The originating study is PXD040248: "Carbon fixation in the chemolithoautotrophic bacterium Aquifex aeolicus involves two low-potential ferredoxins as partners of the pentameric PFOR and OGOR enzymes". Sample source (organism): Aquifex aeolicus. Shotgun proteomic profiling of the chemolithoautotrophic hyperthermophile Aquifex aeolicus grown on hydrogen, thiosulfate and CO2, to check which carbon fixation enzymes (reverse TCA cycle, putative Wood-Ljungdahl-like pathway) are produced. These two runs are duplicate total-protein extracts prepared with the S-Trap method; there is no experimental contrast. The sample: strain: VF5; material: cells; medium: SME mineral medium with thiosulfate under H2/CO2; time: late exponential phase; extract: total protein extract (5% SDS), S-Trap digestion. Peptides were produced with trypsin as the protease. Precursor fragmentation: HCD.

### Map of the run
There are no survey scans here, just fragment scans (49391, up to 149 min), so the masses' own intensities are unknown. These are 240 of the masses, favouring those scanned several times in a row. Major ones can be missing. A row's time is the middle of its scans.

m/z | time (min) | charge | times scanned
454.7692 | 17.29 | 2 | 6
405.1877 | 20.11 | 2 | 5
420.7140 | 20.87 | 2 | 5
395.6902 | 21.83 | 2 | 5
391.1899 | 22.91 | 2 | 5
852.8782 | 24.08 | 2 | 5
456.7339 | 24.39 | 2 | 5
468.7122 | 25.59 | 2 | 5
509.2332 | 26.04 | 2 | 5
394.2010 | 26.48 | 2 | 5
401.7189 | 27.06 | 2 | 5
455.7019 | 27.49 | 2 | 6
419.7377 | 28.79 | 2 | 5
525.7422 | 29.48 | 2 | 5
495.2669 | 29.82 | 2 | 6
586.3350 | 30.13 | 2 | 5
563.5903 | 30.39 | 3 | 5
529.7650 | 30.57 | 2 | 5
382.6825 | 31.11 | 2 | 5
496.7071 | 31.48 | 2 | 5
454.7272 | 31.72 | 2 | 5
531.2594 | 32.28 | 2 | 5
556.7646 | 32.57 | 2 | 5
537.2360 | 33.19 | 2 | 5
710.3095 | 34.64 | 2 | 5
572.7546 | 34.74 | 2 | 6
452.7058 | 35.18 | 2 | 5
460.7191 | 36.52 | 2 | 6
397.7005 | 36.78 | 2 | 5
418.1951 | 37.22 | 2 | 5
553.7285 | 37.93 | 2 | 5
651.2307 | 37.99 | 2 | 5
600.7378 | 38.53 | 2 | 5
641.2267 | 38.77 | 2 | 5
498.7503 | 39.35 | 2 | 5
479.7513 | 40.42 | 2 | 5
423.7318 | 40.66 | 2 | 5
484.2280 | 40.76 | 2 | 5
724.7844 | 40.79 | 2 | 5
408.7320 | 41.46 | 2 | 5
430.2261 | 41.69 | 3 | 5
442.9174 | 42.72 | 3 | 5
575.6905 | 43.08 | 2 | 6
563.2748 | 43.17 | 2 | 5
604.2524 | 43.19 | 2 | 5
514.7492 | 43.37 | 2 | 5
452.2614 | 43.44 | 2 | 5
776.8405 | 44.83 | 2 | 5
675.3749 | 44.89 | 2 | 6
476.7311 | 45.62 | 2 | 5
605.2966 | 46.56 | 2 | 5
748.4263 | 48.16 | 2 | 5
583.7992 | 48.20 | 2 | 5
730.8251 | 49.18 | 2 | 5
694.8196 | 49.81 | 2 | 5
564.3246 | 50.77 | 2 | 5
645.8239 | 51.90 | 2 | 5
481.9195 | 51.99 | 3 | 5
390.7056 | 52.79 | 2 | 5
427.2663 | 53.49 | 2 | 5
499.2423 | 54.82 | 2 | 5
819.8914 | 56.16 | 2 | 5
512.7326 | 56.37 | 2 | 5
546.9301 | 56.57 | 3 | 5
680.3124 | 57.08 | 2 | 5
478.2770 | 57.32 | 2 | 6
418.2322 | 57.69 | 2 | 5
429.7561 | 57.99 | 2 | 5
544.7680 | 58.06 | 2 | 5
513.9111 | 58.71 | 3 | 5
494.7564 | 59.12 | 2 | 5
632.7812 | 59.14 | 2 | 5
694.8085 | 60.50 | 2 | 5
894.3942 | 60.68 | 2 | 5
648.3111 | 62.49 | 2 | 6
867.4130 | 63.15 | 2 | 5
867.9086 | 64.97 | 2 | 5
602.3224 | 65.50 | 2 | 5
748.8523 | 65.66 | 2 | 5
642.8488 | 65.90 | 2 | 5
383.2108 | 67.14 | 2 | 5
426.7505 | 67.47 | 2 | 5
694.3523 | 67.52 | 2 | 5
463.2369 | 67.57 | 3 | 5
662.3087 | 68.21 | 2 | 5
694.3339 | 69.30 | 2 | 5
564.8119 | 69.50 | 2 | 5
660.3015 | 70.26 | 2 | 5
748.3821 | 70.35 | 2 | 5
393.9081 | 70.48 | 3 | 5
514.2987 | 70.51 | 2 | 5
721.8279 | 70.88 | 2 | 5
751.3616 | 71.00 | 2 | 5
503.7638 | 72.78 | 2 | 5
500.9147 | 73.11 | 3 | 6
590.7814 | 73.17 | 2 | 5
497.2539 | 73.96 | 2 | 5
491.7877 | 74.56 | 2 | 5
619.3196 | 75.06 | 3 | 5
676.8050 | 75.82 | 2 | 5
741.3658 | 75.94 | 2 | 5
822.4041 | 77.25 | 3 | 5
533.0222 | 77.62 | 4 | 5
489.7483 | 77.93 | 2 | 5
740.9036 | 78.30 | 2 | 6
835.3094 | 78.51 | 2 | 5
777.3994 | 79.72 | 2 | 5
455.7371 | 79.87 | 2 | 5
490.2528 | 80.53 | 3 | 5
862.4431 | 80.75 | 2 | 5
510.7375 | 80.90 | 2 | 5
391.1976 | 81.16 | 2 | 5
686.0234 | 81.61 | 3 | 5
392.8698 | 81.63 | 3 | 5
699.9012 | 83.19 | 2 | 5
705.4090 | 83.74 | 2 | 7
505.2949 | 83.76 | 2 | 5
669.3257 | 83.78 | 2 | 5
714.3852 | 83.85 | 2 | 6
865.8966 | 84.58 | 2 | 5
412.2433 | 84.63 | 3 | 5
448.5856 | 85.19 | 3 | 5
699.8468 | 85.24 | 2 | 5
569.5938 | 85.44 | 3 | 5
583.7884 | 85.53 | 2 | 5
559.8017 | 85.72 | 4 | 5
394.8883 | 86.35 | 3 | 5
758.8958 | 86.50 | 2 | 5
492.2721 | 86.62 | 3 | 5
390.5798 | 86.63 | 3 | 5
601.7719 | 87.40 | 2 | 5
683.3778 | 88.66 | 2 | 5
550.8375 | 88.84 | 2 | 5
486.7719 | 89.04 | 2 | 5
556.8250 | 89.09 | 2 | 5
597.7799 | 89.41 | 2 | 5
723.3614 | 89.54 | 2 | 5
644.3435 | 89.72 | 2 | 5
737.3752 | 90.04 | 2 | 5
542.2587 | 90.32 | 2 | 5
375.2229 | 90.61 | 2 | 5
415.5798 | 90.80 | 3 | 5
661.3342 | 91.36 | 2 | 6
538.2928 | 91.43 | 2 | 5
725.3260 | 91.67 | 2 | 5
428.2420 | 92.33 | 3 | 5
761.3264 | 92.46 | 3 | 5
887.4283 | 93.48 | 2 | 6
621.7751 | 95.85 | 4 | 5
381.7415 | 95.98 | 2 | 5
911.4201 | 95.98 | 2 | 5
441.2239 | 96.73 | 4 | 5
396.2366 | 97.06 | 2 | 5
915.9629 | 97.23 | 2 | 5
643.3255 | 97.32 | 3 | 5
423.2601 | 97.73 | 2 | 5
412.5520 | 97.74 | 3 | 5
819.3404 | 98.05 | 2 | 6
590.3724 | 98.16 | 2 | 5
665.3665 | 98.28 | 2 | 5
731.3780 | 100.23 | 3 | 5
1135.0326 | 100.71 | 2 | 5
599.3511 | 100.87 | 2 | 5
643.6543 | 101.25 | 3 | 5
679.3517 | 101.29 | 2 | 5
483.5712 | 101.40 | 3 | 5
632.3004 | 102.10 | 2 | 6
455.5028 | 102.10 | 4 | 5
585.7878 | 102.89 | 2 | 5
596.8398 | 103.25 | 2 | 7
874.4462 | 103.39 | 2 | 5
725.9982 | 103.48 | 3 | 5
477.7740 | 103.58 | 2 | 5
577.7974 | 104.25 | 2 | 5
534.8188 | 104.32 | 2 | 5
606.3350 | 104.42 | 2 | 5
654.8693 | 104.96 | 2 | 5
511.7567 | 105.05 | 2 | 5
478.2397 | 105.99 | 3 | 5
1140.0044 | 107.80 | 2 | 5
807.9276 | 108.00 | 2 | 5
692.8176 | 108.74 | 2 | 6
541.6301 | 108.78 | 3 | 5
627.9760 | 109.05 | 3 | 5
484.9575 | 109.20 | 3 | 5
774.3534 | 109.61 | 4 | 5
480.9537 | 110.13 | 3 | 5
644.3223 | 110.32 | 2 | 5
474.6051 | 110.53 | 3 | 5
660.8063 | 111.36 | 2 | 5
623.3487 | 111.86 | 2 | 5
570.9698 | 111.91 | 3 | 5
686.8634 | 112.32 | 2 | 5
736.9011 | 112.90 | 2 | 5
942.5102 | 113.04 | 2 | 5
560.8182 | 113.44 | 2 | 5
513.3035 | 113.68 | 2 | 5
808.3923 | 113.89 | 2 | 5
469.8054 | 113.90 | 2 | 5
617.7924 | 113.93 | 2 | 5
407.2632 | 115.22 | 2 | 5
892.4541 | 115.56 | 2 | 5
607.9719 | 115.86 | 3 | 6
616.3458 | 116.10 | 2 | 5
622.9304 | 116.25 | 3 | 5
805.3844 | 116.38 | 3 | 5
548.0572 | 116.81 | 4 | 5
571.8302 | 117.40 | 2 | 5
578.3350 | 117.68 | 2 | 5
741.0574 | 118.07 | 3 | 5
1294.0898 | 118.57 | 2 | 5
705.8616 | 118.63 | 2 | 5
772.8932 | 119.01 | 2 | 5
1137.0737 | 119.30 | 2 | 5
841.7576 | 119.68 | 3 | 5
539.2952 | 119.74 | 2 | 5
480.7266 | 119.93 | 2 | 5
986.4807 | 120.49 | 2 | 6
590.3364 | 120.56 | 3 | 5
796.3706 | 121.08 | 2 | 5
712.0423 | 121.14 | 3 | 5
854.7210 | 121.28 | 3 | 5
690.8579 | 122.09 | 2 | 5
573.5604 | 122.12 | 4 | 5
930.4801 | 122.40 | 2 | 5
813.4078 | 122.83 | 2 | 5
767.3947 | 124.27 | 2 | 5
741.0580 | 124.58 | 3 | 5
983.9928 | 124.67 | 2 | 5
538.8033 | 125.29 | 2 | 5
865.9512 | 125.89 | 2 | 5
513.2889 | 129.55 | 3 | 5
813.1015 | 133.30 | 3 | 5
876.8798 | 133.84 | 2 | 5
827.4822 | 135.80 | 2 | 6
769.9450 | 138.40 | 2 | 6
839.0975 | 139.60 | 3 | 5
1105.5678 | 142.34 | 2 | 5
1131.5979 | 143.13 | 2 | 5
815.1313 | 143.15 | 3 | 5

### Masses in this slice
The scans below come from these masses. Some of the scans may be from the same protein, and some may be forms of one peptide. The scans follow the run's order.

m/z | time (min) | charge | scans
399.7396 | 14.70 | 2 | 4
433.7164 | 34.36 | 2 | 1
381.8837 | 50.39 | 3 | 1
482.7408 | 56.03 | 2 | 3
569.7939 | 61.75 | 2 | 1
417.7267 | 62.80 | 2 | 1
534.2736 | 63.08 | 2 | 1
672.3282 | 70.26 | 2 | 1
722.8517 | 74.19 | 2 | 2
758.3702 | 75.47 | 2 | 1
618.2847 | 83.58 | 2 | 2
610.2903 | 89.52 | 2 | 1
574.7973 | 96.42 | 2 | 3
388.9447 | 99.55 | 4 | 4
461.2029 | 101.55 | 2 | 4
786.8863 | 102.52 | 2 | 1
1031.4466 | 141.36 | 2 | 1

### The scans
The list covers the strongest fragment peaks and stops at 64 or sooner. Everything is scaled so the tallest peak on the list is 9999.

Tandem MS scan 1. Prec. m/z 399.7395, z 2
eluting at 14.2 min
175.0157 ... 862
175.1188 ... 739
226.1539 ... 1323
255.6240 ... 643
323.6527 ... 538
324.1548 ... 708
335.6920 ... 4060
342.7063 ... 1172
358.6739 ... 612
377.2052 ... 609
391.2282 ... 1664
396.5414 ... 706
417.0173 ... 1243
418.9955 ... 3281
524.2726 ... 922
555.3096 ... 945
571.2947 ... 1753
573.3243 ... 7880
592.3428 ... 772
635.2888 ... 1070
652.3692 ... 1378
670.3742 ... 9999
Matched peaks:
573.3243 → y5
670.3742 → y6
335.6920 → y6 2+
226.1539 → b2
652.3692 → b6
555.3096 → y5-H2O
391.2282 → parent-NH3 2+
324.1548 → internal-PPE
524.2726 → internal-PPESL
Sequence: KPPESLK
Est. probability: 85%
Protein: Uncharacterized protein (aq_809, O66992)

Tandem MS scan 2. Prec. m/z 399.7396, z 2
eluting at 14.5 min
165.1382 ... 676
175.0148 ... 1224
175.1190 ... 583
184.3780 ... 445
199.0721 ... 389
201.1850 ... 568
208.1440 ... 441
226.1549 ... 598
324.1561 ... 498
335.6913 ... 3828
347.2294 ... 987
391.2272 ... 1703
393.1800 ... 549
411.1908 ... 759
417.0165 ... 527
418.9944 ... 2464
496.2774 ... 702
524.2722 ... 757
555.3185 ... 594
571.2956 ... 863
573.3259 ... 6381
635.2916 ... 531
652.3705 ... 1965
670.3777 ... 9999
Same precursor as scan 1 and at about the same time. Recurring here: scan 1's b2, b6, y5, y6 and y6 2+.
Matched peaks:
347.2294 → y3
573.3259 → y5
670.3777 → y6
335.6913 → y6 2+
226.1549 → b2
652.3705 → b6
555.3185 → y5-H2O
208.1440 → b2-H2O
391.2272 → parent-NH3 2+
324.1561 → internal-PPE
411.1908 → internal-PPES
524.2722 → internal-PPESL
Sequence: KPPESLK
Est. probability: 95%
Protein: Uncharacterized protein (aq_809, O66992)

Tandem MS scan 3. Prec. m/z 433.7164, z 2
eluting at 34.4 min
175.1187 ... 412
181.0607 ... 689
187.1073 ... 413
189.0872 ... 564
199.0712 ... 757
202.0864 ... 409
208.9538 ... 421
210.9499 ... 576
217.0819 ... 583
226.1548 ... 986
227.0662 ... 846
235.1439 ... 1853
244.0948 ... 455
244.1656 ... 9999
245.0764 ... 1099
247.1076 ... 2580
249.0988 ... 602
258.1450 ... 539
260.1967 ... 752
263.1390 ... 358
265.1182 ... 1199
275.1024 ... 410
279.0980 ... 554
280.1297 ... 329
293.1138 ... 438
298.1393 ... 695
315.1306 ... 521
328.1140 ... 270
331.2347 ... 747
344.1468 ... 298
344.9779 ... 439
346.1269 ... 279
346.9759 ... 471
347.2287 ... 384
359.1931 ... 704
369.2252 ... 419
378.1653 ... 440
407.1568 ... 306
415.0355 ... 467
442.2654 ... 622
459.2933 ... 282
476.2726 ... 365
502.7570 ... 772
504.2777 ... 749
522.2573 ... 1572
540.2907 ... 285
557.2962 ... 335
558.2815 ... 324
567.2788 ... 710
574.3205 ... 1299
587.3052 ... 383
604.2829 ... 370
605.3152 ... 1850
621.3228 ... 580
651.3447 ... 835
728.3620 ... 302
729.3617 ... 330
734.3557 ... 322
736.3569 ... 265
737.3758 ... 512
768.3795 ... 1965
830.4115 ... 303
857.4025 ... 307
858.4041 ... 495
Matched peaks:
260.1967 → y2
331.2347 → y3
459.2933 → y4
574.3205 → y5
293.1138 → b2
442.2654 → y4-NH3
557.2962 → y5-NH3
275.1024 → b2-H2O
265.1182 → a2
Sequence: EYDQALK
Est. probability: 90%
Protein: Uncharacterized protein (aq_809, O66992)
Looks chimeric with: EDVYDPK, 2+, precursor 433.20. Ions: y2 244.1656, b2 245.0764, b3 344.1468, y3 359.1931, y4 522.2573, y5 621.3228, y6 736.3569

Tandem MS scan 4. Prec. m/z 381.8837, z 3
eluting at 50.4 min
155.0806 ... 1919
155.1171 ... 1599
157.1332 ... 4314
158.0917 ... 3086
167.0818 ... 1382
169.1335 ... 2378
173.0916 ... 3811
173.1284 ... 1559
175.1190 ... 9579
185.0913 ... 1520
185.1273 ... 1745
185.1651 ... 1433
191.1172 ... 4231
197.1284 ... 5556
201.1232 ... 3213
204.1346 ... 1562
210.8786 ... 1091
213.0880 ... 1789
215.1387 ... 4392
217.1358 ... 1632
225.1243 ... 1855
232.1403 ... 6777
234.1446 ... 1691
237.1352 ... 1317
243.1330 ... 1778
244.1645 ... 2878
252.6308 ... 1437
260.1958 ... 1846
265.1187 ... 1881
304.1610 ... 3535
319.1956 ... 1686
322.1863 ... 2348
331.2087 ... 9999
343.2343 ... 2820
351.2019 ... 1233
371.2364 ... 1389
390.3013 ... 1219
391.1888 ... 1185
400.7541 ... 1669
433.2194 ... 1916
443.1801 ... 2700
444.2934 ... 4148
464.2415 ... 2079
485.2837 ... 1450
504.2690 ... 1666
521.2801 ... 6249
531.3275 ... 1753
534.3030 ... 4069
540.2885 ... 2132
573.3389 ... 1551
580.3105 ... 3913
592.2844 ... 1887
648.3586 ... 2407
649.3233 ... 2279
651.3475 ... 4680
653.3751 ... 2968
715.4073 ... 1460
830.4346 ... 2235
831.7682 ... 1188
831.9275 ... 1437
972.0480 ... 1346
Matched peaks: nothing assigned
Sequence: unidentified

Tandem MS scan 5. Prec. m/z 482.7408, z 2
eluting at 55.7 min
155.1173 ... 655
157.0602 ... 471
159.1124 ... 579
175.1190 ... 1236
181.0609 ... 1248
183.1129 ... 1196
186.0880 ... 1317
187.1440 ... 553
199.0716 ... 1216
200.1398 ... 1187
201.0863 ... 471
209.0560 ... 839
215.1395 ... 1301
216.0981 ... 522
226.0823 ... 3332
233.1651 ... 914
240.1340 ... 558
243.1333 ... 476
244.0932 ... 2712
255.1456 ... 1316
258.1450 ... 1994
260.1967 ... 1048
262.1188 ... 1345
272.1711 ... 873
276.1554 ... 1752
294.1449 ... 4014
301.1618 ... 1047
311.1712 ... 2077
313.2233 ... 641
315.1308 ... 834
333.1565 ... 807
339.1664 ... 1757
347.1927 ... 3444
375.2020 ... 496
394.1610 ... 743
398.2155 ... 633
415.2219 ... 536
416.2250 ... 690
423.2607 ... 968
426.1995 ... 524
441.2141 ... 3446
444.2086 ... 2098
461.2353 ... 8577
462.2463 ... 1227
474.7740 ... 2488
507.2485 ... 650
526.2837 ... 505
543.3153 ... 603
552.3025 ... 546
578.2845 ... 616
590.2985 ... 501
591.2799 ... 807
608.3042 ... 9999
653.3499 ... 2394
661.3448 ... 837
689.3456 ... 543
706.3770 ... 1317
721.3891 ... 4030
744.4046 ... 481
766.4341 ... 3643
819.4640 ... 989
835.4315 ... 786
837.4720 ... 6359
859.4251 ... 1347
Matched peaks:
276.1554 → y2
347.1927 → y3
461.2353 → y4
608.3042 → y5
721.3891 → y6
835.4315 → y7
244.0932 → b2
258.1450 → y2-H2O
444.2086 → y4-NH3
590.2985 → y5-H2O
591.2799 → y5-NH3
226.0823 → b2-H2O
339.1664 → b3-H2O
216.0981 → a2
186.0880 → internal-NA
201.0863 → internal-AE
262.1188 → internal-FN
315.1308 → internal-NAE
333.1565 → internal-FNA
375.2020 → internal-NLF
Sequence: ENLFNAEK
Est. probability: 99%
Protein: Uncharacterized protein (aq_809, O66992)

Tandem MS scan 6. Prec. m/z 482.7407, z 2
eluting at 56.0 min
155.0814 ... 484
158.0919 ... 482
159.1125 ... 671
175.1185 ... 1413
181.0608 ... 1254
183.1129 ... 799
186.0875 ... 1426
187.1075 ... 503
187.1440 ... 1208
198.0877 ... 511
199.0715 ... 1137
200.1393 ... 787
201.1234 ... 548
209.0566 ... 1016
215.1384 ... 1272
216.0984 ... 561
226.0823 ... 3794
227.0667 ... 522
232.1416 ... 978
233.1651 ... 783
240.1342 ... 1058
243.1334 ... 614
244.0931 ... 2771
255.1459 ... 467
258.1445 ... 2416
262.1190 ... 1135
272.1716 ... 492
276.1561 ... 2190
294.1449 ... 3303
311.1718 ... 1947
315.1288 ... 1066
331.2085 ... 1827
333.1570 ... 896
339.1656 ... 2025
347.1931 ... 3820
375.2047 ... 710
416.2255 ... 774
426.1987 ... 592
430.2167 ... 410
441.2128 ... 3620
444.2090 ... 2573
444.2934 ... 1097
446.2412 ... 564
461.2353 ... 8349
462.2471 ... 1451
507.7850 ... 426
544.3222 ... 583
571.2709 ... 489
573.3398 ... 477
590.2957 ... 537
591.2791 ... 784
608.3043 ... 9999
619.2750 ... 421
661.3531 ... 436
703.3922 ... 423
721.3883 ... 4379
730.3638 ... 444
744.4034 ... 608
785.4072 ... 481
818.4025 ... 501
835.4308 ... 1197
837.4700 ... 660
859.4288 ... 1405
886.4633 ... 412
The same precursor as scan 5 and at about the same time. The peaks in common include that scan's b2, y2, y3, y4, y5, y6 and y7.
Matched peaks:
276.1561 → y2
347.1931 → y3
461.2353 → y4
608.3043 → y5
721.3883 → y6
835.4308 → y7
244.0931 → b2
258.1445 → y2-H2O
444.2090 → y4-NH3
590.2957 → y5-H2O
591.2791 → y5-NH3
818.4025 → y7-NH3
226.0823 → b2-H2O
227.0667 → b2-NH3
339.1656 → b3-H2O
216.0984 → a2
158.0919 → internal-NA-CO
186.0875 → internal-NA
262.1190 → internal-FN
315.1288 → internal-NAE
333.1570 → internal-FNA
375.2047 → internal-NLF
446.2412 → internal-LFNA
Sequence: ENLFNAEK
Est. probability: 99%
Protein: Uncharacterized protein (aq_809, O66992)

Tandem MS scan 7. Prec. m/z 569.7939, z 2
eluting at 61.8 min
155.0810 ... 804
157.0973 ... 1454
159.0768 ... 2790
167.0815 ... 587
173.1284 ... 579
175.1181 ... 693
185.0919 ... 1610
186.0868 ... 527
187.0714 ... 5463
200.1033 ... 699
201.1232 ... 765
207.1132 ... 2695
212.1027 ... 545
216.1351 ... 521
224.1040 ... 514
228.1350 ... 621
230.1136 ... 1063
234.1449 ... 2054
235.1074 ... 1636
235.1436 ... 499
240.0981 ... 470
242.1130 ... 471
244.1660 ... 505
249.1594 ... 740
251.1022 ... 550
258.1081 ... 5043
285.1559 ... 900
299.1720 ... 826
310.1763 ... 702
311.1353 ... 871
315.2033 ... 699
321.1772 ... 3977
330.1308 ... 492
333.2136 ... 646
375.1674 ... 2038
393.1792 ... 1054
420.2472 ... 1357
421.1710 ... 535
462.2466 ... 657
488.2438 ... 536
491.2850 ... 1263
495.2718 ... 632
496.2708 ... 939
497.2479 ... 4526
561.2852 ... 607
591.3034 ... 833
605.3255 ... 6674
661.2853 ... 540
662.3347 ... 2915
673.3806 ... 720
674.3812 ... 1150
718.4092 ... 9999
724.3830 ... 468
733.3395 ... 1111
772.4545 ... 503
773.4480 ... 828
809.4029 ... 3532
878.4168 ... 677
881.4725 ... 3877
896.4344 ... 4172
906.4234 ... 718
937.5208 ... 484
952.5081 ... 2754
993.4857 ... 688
Matched peaks:
234.1449 → y2
321.1772 → y3
420.2472 → y4
491.2850 → y5
605.3255 → y6
718.4092 → y7
881.4725 → y8
952.5081 → y9
187.0714 → b2
258.1081 → b3
421.1710 → b4
216.1351 → y2-H2O
240.0981 → b3-H2O
159.0768 → a2
230.1136 → a3
393.1792 → a4
186.0868 → internal-NA
207.1132 → internal-AY-CO
228.1350 → internal-LN
235.1074 → internal-AY
285.1559 → internal-NAV
299.1720 → internal-LNA
Sequence: ADAYLNAVSSK
Est. probability: 90%
Protein: Uncharacterized protein (aq_809, O66992)

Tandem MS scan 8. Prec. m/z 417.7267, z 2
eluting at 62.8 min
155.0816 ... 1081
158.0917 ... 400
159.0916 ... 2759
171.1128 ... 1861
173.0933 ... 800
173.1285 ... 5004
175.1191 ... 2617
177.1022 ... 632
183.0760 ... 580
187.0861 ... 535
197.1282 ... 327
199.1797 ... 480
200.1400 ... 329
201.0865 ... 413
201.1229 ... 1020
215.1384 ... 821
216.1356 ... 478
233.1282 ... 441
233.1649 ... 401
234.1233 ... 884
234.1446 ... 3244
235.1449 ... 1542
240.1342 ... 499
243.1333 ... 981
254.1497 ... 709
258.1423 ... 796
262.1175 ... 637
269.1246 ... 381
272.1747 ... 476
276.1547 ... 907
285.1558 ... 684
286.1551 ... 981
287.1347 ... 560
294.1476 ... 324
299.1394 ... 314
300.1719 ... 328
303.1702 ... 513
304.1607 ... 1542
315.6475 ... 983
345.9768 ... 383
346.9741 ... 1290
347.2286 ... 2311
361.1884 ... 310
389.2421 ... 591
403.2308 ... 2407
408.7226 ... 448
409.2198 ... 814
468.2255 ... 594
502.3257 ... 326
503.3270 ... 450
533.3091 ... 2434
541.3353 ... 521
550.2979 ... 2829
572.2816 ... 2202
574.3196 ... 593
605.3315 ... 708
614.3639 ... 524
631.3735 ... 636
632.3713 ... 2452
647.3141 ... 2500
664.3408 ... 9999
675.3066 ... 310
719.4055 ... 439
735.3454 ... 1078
Matched peaks:
175.1191 → y1
304.1607 → y2
403.2308 → y3
550.2979 → y4
664.3408 → y5
171.1128 → b2
285.1558 → b3
158.0917 → y1-NH3
287.1347 → y2-NH3
647.3141 → y5-NH3
408.7226 → parent-H2O 2+
361.1884 → internal-NFV
Sequence: GINFVER
Est. probability: 99%
Protein: Uncharacterized protein (aq_809, O66992)

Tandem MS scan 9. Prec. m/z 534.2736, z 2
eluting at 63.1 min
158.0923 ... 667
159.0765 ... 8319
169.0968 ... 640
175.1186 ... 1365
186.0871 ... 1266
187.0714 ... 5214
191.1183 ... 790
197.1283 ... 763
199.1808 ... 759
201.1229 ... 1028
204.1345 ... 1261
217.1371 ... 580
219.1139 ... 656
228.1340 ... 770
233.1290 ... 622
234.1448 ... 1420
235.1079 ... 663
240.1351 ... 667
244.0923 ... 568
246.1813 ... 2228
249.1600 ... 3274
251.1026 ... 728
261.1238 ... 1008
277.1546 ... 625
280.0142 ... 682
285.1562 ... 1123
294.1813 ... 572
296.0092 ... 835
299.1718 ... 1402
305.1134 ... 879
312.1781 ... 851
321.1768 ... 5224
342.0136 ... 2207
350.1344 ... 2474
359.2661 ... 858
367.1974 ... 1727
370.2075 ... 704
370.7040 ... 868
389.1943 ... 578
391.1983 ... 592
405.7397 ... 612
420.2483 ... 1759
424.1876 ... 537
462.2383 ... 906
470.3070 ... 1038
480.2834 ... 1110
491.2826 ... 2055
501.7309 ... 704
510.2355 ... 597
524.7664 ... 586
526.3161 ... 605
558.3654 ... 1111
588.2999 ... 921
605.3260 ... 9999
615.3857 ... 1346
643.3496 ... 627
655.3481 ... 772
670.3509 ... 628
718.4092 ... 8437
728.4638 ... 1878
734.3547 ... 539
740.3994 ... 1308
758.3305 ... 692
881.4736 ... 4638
Against scan 7, this peptide measures about 71.04 Da lighter. The peaks in common include that scan's y2, y3, y4, y5, y6, y7 and y8. Shifted by that mass: that scan's b3 to 187.0714 (b2 here), b4 to 350.1344 (b3 here).
Matched peaks:
234.1448 → y2
321.1768 → y3
420.2483 → y4
491.2826 → y5
605.3260 → y6
718.4092 → y7
881.4736 → y8
187.0714 → b2
350.1344 → b3
588.2999 → y6-NH3
159.0765 → a2
158.0923 → internal-NA-CO
186.0871 → internal-NA
228.1340 → internal-LN
235.1079 → internal-AY
249.1600 → internal-YL-CO
277.1546 → internal-YL
285.1562 → internal-NAV
299.1718 → internal-LNA
391.1983 → internal-YLN
462.2383 → internal-AYLN
Sequence: DAYLNAVSSK
Est. probability: 99%
Protein: Uncharacterized protein (aq_809, O66992)

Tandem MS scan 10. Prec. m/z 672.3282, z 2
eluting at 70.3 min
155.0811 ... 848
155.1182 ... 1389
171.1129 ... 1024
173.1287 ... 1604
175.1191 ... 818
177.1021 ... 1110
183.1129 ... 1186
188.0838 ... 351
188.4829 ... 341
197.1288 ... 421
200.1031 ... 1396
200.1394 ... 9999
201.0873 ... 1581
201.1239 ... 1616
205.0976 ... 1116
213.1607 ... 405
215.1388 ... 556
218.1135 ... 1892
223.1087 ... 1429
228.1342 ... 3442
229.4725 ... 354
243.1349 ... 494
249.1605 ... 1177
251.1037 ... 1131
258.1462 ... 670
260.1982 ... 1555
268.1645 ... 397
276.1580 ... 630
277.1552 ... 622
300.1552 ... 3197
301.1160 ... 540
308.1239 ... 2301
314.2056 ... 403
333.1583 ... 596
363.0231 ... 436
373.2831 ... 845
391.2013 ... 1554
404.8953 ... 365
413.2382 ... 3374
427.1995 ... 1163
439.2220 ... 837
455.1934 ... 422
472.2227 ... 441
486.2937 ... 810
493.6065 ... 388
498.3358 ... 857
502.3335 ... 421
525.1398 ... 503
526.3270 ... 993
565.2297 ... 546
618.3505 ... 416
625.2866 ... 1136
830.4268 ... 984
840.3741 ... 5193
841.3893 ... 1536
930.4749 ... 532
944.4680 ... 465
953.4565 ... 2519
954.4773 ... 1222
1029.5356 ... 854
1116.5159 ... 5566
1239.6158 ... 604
Matched peaks:
276.1580 → y2
439.2220 → y3
625.2866 → y5
840.3741 → y7
953.4565 → y8
1116.5159 → y9
228.1342 → b2
391.2013 → b3
258.1462 → y2-H2O
200.1394 → a2
Sequence: NIYISQGEYEK
Est. probability: 99%
Protein: Uncharacterized protein (aq_809, O66992)

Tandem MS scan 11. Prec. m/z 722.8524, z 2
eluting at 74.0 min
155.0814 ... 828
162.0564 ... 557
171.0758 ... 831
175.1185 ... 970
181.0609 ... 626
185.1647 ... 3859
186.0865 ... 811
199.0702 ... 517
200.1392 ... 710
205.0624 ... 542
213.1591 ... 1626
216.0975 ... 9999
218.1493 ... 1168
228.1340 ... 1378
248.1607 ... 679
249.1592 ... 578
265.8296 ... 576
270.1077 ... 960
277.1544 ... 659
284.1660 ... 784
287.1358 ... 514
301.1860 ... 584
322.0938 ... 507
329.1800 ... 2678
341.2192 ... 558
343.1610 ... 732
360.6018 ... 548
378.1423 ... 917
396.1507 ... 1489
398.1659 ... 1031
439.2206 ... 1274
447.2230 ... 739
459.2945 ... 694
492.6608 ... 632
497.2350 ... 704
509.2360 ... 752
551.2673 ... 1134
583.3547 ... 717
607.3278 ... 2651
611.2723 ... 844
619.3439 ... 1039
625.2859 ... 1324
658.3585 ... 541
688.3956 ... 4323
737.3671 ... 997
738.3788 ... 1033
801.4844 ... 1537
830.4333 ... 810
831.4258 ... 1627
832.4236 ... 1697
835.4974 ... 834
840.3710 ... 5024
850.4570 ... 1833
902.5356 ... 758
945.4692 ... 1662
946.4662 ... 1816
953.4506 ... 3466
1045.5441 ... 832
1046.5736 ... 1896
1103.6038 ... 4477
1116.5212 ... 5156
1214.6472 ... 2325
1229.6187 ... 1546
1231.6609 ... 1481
Compared with scan 10, this peptide measures about 101.05 Da heavier. The peaks in common include scan 10's y3, y5, y7, y8 and y9. Shifted by that mass: scan 10's b2 to 329.1800 (b3 here).
Matched peaks:
439.2206 → y3
625.2859 → y5
840.3710 → y7
953.4506 → y8
1116.5212 → y9
1229.6187 → y10
216.0975 → b2
329.1800 → b3
199.0702 → b2-NH3
301.1860 → a3
Sequence: TNIYISQGEYEK
Est. probability: 99%
Protein: Uncharacterized protein (aq_809, O66992)

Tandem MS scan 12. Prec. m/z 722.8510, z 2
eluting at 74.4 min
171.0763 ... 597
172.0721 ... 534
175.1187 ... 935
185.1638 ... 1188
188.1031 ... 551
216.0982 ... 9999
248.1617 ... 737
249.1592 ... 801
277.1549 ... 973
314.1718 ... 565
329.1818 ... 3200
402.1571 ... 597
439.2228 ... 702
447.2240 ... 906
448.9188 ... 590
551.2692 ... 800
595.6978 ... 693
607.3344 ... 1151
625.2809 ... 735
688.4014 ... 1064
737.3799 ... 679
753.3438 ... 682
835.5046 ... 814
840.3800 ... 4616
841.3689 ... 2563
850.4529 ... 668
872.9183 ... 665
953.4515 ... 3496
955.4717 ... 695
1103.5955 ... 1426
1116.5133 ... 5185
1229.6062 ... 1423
Same precursor as scan 11 and at about the same time. Recurring here: scan 11's b2, b3, y3, y5, y7, y8, y9 and y10.
Matched peaks:
439.2228 → y3
625.2809 → y5
753.3438 → y6
840.3800 → y7
953.4515 → y8
1116.5133 → y9
1229.6062 → y10
216.0982 → b2
329.1818 → b3
188.1031 → a2
249.1592 → internal-IY-CO
277.1549 → internal-IY
Sequence: TNIYISQGEYEK
Est. probability: 99%
Protein: Uncharacterized protein (aq_809, O66992)

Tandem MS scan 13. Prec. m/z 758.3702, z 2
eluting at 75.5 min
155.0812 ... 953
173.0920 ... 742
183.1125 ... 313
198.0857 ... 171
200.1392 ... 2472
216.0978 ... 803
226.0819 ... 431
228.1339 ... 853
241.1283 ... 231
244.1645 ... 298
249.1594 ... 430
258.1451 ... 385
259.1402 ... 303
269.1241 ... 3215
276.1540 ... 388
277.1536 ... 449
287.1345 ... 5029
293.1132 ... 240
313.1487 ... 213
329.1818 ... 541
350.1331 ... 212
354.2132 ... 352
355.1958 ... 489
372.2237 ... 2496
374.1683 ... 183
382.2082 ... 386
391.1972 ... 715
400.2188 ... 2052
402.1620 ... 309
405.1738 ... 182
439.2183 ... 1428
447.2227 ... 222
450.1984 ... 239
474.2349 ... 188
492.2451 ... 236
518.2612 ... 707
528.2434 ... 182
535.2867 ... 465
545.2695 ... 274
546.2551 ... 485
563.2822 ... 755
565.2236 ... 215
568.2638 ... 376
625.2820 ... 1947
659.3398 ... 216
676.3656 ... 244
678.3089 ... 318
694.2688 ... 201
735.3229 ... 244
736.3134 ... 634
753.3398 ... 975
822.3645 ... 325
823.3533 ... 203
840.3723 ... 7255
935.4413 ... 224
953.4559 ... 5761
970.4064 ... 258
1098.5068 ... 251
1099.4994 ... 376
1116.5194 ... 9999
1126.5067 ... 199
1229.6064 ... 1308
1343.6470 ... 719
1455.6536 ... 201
Against scan 11, the neutral mass is about 71.04 Da heavier. Shared peaks include scan 11's y3, y5, y7, y8, y9 and y10. Shifted by that mass: scan 11's b2 to 287.1345 (b3 here), b3 to 400.2188 (b4 here).
Matched peaks:
276.1540 → y2
439.2183 → y3
568.2638 → y4
625.2820 → y5
753.3398 → y6
840.3723 → y7
953.4559 → y8
1116.5194 → y9
1229.6064 → y10
1343.6470 → y11
173.0920 → b2
287.1345 → b3
400.2188 → b4
563.2822 → b5
676.3656 → b6
258.1451 → y2-H2O
735.3229 → y6-H2O
736.3134 → y6-NH3
822.3645 → y7-H2O
823.3533 → y7-NH3
935.4413 → y8-H2O
1098.5068 → y9-H2O
1099.4994 → y9-NH3
155.0812 → b2-H2O
269.1241 → b3-H2O
382.2082 → b4-H2O
545.2695 → b5-H2O
546.2551 → b5-NH3
659.3398 → b6-NH3
259.1402 → a3
372.2237 → a4
535.2867 → a5
198.0857 → internal-TN-H2O
200.1392 → internal-NI-CO
216.0978 → internal-TN
228.1339 → internal-NI
249.1594 → internal-IY-CO
277.1536 → internal-IY
293.1132 → internal-EY
329.1818 → internal-TNI
350.1331 → internal-GEY
391.1972 → internal-NIY
402.1620 → internal-SQGE
492.2451 → internal-TNIY
Sequence: ATNIYISQGEYEK
Est. probability: 99%
Protein: Uncharacterized protein (aq_809, O66992)

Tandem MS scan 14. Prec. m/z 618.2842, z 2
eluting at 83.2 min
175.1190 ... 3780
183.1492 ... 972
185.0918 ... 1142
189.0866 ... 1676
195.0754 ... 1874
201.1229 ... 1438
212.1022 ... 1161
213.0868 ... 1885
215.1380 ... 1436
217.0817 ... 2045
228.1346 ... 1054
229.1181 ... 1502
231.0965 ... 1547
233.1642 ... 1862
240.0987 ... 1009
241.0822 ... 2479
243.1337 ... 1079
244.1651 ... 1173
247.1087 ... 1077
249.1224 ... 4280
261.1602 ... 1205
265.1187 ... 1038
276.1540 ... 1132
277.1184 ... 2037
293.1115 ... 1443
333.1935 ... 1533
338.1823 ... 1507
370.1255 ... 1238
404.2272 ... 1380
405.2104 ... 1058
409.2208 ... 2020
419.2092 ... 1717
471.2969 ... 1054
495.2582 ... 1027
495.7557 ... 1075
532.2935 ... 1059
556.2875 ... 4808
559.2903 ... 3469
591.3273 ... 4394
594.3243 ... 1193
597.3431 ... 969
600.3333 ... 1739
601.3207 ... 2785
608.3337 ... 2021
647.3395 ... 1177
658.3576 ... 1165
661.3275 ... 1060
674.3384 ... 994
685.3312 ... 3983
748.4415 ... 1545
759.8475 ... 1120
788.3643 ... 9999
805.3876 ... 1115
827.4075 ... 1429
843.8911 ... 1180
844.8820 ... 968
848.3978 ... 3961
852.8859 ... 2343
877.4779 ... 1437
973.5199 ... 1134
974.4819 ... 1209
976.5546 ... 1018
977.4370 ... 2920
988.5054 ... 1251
Matched peaks:
333.1935 → y2
559.2903 → y4
658.3576 → y5
805.3876 → y6
231.0965 → b2
788.3643 → y6-NH3
213.0868 → b2-H2O
Sequence: ETAEM[Oxidation]VPEWK
Est. probability: 99%
Protein: Uncharacterized protein (aq_809, O66992)

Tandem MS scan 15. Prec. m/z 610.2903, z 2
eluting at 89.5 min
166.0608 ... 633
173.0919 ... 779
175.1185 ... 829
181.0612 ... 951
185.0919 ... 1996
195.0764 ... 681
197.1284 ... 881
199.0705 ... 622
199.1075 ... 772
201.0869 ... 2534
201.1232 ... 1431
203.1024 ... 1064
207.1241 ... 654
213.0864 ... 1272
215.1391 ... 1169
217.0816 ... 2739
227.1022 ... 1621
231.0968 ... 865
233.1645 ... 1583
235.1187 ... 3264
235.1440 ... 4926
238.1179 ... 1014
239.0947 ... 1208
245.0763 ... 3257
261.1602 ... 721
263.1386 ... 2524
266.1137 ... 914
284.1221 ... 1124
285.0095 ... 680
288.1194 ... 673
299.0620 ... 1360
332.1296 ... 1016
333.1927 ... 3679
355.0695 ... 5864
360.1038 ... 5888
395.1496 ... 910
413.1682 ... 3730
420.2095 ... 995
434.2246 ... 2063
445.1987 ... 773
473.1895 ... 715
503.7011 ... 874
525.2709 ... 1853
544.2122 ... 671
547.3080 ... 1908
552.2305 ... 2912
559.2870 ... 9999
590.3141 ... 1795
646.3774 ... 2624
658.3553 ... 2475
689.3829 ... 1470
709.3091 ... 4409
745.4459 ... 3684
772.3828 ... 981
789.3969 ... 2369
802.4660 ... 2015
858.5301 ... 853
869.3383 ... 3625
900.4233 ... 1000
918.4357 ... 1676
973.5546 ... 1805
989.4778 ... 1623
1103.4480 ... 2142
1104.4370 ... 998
Against scan 14, this peptide measures about 15.99 Da lighter. Shared peaks include that scan's b2, y2, y4 and y5. Shifted by that mass: scan 14's y6 to 789.3969.
Matched peaks:
333.1927 → y2
559.2870 → y4
658.3553 → y5
789.3969 → y6
918.4357 → y7
989.4778 → y8
231.0968 → b2
900.4233 → y7-H2O
213.0864 → b2-H2O
284.1221 → b3-H2O
413.1682 → b4-H2O
544.2122 → b5-H2O
203.1024 → a2
332.1296 → internal-AEM
Sequence: ETAEMVPEWK
Est. probability: 90%
Protein: Uncharacterized protein (aq_809, O66992)

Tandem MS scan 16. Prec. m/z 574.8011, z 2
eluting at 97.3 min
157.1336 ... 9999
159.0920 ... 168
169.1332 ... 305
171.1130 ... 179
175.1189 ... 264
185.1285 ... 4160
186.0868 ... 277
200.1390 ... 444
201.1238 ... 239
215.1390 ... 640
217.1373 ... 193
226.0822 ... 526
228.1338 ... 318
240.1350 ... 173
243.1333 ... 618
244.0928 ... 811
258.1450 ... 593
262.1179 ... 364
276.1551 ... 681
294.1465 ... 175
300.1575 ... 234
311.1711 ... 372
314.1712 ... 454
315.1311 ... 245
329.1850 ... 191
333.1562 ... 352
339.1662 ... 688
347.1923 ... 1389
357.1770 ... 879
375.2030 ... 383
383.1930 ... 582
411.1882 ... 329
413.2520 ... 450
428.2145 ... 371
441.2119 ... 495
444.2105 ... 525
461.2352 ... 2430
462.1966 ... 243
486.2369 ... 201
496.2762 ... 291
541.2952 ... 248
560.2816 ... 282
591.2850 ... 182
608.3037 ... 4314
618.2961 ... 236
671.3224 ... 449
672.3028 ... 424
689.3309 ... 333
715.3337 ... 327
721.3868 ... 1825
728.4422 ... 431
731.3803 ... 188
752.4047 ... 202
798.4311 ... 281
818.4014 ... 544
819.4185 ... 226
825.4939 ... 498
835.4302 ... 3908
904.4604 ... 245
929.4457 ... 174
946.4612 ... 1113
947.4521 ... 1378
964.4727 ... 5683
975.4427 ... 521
Compared with scan 5, this peptide measures about 184.12 Da heavier. The peaks in common include that scan's y2, y3, y4, y5, y6 and y7. Moved by the same mass: scan 5's b2 to 428.2145 (b4 here).
Matched peaks:
276.1551 → y2
347.1923 → y3
461.2352 → y4
608.3037 → y5
721.3868 → y6
835.4302 → y7
964.4727 → y8
185.1285 → b2
314.1712 → b3
428.2145 → b4
541.2952 → b5
258.1450 → y2-H2O
329.1850 → y3-H2O
444.2105 → y4-NH3
818.4014 → y7-NH3
946.4612 → y8-H2O
947.4521 → y8-NH3
411.1882 → b4-NH3
157.1336 → a2
186.0868 → internal-NA
200.1390 → internal-NL-CO
215.1390 → internal-LE-CO
226.0822 → internal-EN-H2O
228.1338 → internal-NL
243.1333 → internal-LE
244.0928 → internal-EN
262.1179 → internal-FN
315.1311 → internal-NAE
333.1562 → internal-FNA
339.1662 → internal-LEN-H2O
357.1770 → internal-LEN
375.2030 → internal-NLF
462.1966 → internal-FNAE
Sequence: ALENLFNAEK
Est. probability: 99%
Protein: Uncharacterized protein (aq_809, O66992)

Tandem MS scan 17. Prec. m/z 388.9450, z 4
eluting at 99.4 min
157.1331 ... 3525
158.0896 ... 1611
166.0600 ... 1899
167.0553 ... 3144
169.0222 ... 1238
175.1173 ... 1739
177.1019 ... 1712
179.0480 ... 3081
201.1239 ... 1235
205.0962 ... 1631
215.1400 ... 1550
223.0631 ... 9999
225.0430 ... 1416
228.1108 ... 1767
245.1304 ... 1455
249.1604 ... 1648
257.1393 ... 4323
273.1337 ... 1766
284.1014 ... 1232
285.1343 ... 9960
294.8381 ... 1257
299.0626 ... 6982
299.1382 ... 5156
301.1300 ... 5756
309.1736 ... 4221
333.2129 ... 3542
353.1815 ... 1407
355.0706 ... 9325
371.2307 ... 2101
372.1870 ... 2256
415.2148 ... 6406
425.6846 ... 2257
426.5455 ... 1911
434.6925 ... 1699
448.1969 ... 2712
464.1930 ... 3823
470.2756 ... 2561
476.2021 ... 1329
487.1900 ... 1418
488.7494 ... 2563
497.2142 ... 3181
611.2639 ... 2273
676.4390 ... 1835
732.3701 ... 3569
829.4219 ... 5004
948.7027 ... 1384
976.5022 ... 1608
Matched peaks:
333.2129 → y3
470.2756 → y4
309.1736 → y5 2+
732.3701 → y6
829.4219 → y7
415.2148 → y7 2+
976.5022 → y8
488.7494 → y8 2+
249.1604 → a2
448.1969 → internal-YHF
464.1930 → internal-YYH
497.2142 → internal-HFPD
611.2639 → internal-YYHF
Sequence: IYYHFPDFHSVK
Est. probability: 99%
Protein: Uncharacterized protein (aq_809, O66992)

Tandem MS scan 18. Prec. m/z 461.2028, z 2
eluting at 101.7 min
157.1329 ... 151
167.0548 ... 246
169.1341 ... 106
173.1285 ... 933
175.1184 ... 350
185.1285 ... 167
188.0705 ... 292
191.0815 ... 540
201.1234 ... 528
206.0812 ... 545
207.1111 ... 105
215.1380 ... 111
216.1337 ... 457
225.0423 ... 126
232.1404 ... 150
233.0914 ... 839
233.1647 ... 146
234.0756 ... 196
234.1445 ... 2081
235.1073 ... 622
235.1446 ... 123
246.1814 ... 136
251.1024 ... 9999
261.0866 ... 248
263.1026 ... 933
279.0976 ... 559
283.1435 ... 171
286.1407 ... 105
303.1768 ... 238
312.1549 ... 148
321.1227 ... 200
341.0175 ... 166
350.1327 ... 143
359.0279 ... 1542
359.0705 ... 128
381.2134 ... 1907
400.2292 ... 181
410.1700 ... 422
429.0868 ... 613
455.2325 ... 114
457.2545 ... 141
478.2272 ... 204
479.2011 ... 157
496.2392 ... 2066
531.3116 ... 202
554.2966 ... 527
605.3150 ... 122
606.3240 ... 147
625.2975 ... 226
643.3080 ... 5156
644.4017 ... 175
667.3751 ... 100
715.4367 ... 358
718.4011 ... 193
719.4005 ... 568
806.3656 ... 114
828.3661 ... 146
Matched peaks:
234.1445 → y2
381.2134 → y3
496.2392 → y4
643.3080 → y5
806.3656 → y6
279.0976 → b2
216.1337 → y2-H2O
478.2272 → y4-H2O
625.2975 → y5-H2O
261.0866 → b2-H2O
251.1024 → a2
207.1111 → internal-FS-CO
235.1073 → internal-FS
263.1026 → internal-FD
350.1327 → internal-DFS
410.1700 → internal-FDF
Sequence: DYFDFSK
Est. probability: 99%
Protein: Uncharacterized protein (aq_809, O66992)

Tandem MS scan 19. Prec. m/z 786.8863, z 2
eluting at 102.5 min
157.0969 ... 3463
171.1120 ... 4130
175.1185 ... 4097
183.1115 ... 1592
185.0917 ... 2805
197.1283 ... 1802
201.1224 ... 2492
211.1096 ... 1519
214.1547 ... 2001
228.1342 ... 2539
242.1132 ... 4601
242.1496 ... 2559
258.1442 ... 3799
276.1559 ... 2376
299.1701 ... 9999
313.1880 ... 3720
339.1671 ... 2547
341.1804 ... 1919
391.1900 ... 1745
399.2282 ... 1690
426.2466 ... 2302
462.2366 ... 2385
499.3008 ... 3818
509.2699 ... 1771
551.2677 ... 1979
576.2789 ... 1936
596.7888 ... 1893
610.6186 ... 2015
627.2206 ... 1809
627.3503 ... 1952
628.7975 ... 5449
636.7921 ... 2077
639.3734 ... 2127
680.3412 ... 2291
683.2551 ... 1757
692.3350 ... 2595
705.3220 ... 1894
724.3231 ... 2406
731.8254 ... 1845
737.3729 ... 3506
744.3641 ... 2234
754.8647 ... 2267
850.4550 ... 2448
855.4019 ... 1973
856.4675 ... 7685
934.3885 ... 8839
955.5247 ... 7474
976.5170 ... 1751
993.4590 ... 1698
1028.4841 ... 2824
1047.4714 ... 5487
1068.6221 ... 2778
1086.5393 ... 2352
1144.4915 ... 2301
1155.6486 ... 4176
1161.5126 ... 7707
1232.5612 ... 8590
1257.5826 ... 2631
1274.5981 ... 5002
Matched peaks:
276.1559 → y2
462.2366 → y3
576.2789 → y4
705.3220 → y5
934.3885 → y7
1047.4714 → y8
1161.5126 → y9
1274.5981 → y10
171.1120 → b2
299.1701 → b3
639.3734 → b6
258.1442 → y2-H2O
1144.4915 → y9-NH3
1257.5826 → y10-NH3
628.7975 → y10-H2O 2+
509.2699 → b5-NH3
Sequence: AVQLNINDENWEK
Est. probability: 99%
Protein: Uncharacterized protein (aq_809, O66992)

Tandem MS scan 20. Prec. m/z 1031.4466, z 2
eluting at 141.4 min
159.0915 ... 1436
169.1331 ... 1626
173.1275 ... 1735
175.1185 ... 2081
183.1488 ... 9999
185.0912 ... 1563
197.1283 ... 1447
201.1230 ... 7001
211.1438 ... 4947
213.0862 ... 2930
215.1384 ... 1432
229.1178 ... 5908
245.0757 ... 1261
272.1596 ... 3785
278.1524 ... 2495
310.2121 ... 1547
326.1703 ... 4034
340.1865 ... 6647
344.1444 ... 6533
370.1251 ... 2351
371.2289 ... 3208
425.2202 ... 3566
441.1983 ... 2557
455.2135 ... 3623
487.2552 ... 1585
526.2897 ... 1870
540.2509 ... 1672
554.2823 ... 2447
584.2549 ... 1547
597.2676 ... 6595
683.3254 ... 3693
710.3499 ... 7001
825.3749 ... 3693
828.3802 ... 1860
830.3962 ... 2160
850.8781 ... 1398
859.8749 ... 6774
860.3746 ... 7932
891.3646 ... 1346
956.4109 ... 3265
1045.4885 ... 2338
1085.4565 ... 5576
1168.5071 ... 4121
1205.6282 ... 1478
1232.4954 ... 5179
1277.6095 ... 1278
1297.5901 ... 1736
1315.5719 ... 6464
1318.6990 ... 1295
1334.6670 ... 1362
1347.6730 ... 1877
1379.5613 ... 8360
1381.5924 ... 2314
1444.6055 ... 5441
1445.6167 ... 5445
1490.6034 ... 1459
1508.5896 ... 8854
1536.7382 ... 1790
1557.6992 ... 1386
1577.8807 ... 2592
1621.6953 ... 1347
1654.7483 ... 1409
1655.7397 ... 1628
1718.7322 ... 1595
Matched peaks:
278.1524 → y2
425.2202 → y3
540.2509 → y4
597.2676 → y5
710.3499 → y6
825.3749 → y7
956.4109 → y8
1085.4565 → y9
1232.4954 → y10
1379.5613 → y11
1508.5896 → y12
1621.6953 → y13
1718.7322 → y14
859.8749 → y14 2+
229.1178 → b2
344.1444 → b3
441.1983 → b4
554.2823 → b5
683.3254 → b6
830.3962 → b7
1315.5719 → y11-CH4SO
1444.6055 → y12-CH4SO
1490.6034 → y12-H2O
1557.6992 → y13-CH4SO
1654.7483 → y14-CH4SO
850.8781 → y14-H2O 2+
201.1230 → a2
183.1488 → internal-PI-CO
185.0912 → internal-DP-CO
211.1438 → internal-PI
213.0862 → internal-DP
245.0757 → internal-ED
326.1703 → internal-DPI
340.1865 → internal-PIE
455.2135 → internal-EDPI
487.2552 → internal-PIEF
860.3746 → y14 2+ M+1
1445.6167 → y12-CH4SO M+1
1655.7397 → y14-CH4SO M+1
Sequence: VEDPIEFM[Oxidation]EMDLGDFMK
Est. probability: 99%
Protein: Uncharacterized protein (aq_809, O66992)

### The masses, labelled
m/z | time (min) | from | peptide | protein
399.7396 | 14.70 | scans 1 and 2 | KPPESLK | Uncharacterized protein (O66992)
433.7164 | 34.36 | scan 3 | EYDQALK | Uncharacterized protein (O66992)
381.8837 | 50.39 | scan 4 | unknown | -
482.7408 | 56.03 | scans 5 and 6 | ENLFNAEK | Uncharacterized protein (O66992)
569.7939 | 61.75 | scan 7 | ADAYLNAVSSK | Uncharacterized protein (O66992)
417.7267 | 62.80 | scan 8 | GINFVER | Uncharacterized protein (O66992)
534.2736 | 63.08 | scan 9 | DAYLNAVSSK | Uncharacterized protein (O66992)
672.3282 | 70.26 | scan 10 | NIYISQGEYEK | Uncharacterized protein (O66992)
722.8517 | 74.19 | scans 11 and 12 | TNIYISQGEYEK | Uncharacterized protein (O66992)
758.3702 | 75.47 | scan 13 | ATNIYISQGEYEK | Uncharacterized protein (O66992)
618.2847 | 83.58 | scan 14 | ETAEM[Oxidation]VPEWK | Uncharacterized protein (O66992)
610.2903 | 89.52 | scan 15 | ETAEMVPEWK | Uncharacterized protein (O66992)
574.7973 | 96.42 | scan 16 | ALENLFNAEK | Uncharacterized protein (O66992)
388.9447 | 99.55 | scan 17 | IYYHFPDFHSVK | Uncharacterized protein (O66992)
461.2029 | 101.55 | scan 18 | DYFDFSK | Uncharacterized protein (O66992)
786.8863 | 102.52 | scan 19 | AVQLNINDENWEK | Uncharacterized protein (O66992)
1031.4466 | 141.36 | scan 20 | VEDPIEFM[Oxidation]EMDLGDFMK | Uncharacterized protein (O66992)

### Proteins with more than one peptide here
- Scans 1, 2, 3, 5, 6, 7, 8, 9, 10, 11, 12, 13, 14, 15, 16, 17, 18, 19 and 20: 15 peptides of Uncharacterized protein (aq_809, O66992). These scans cover residues 23-29, 54-66, 80-107, 136-164, 172-184, 189-195 and 220-236 of its 272 residues.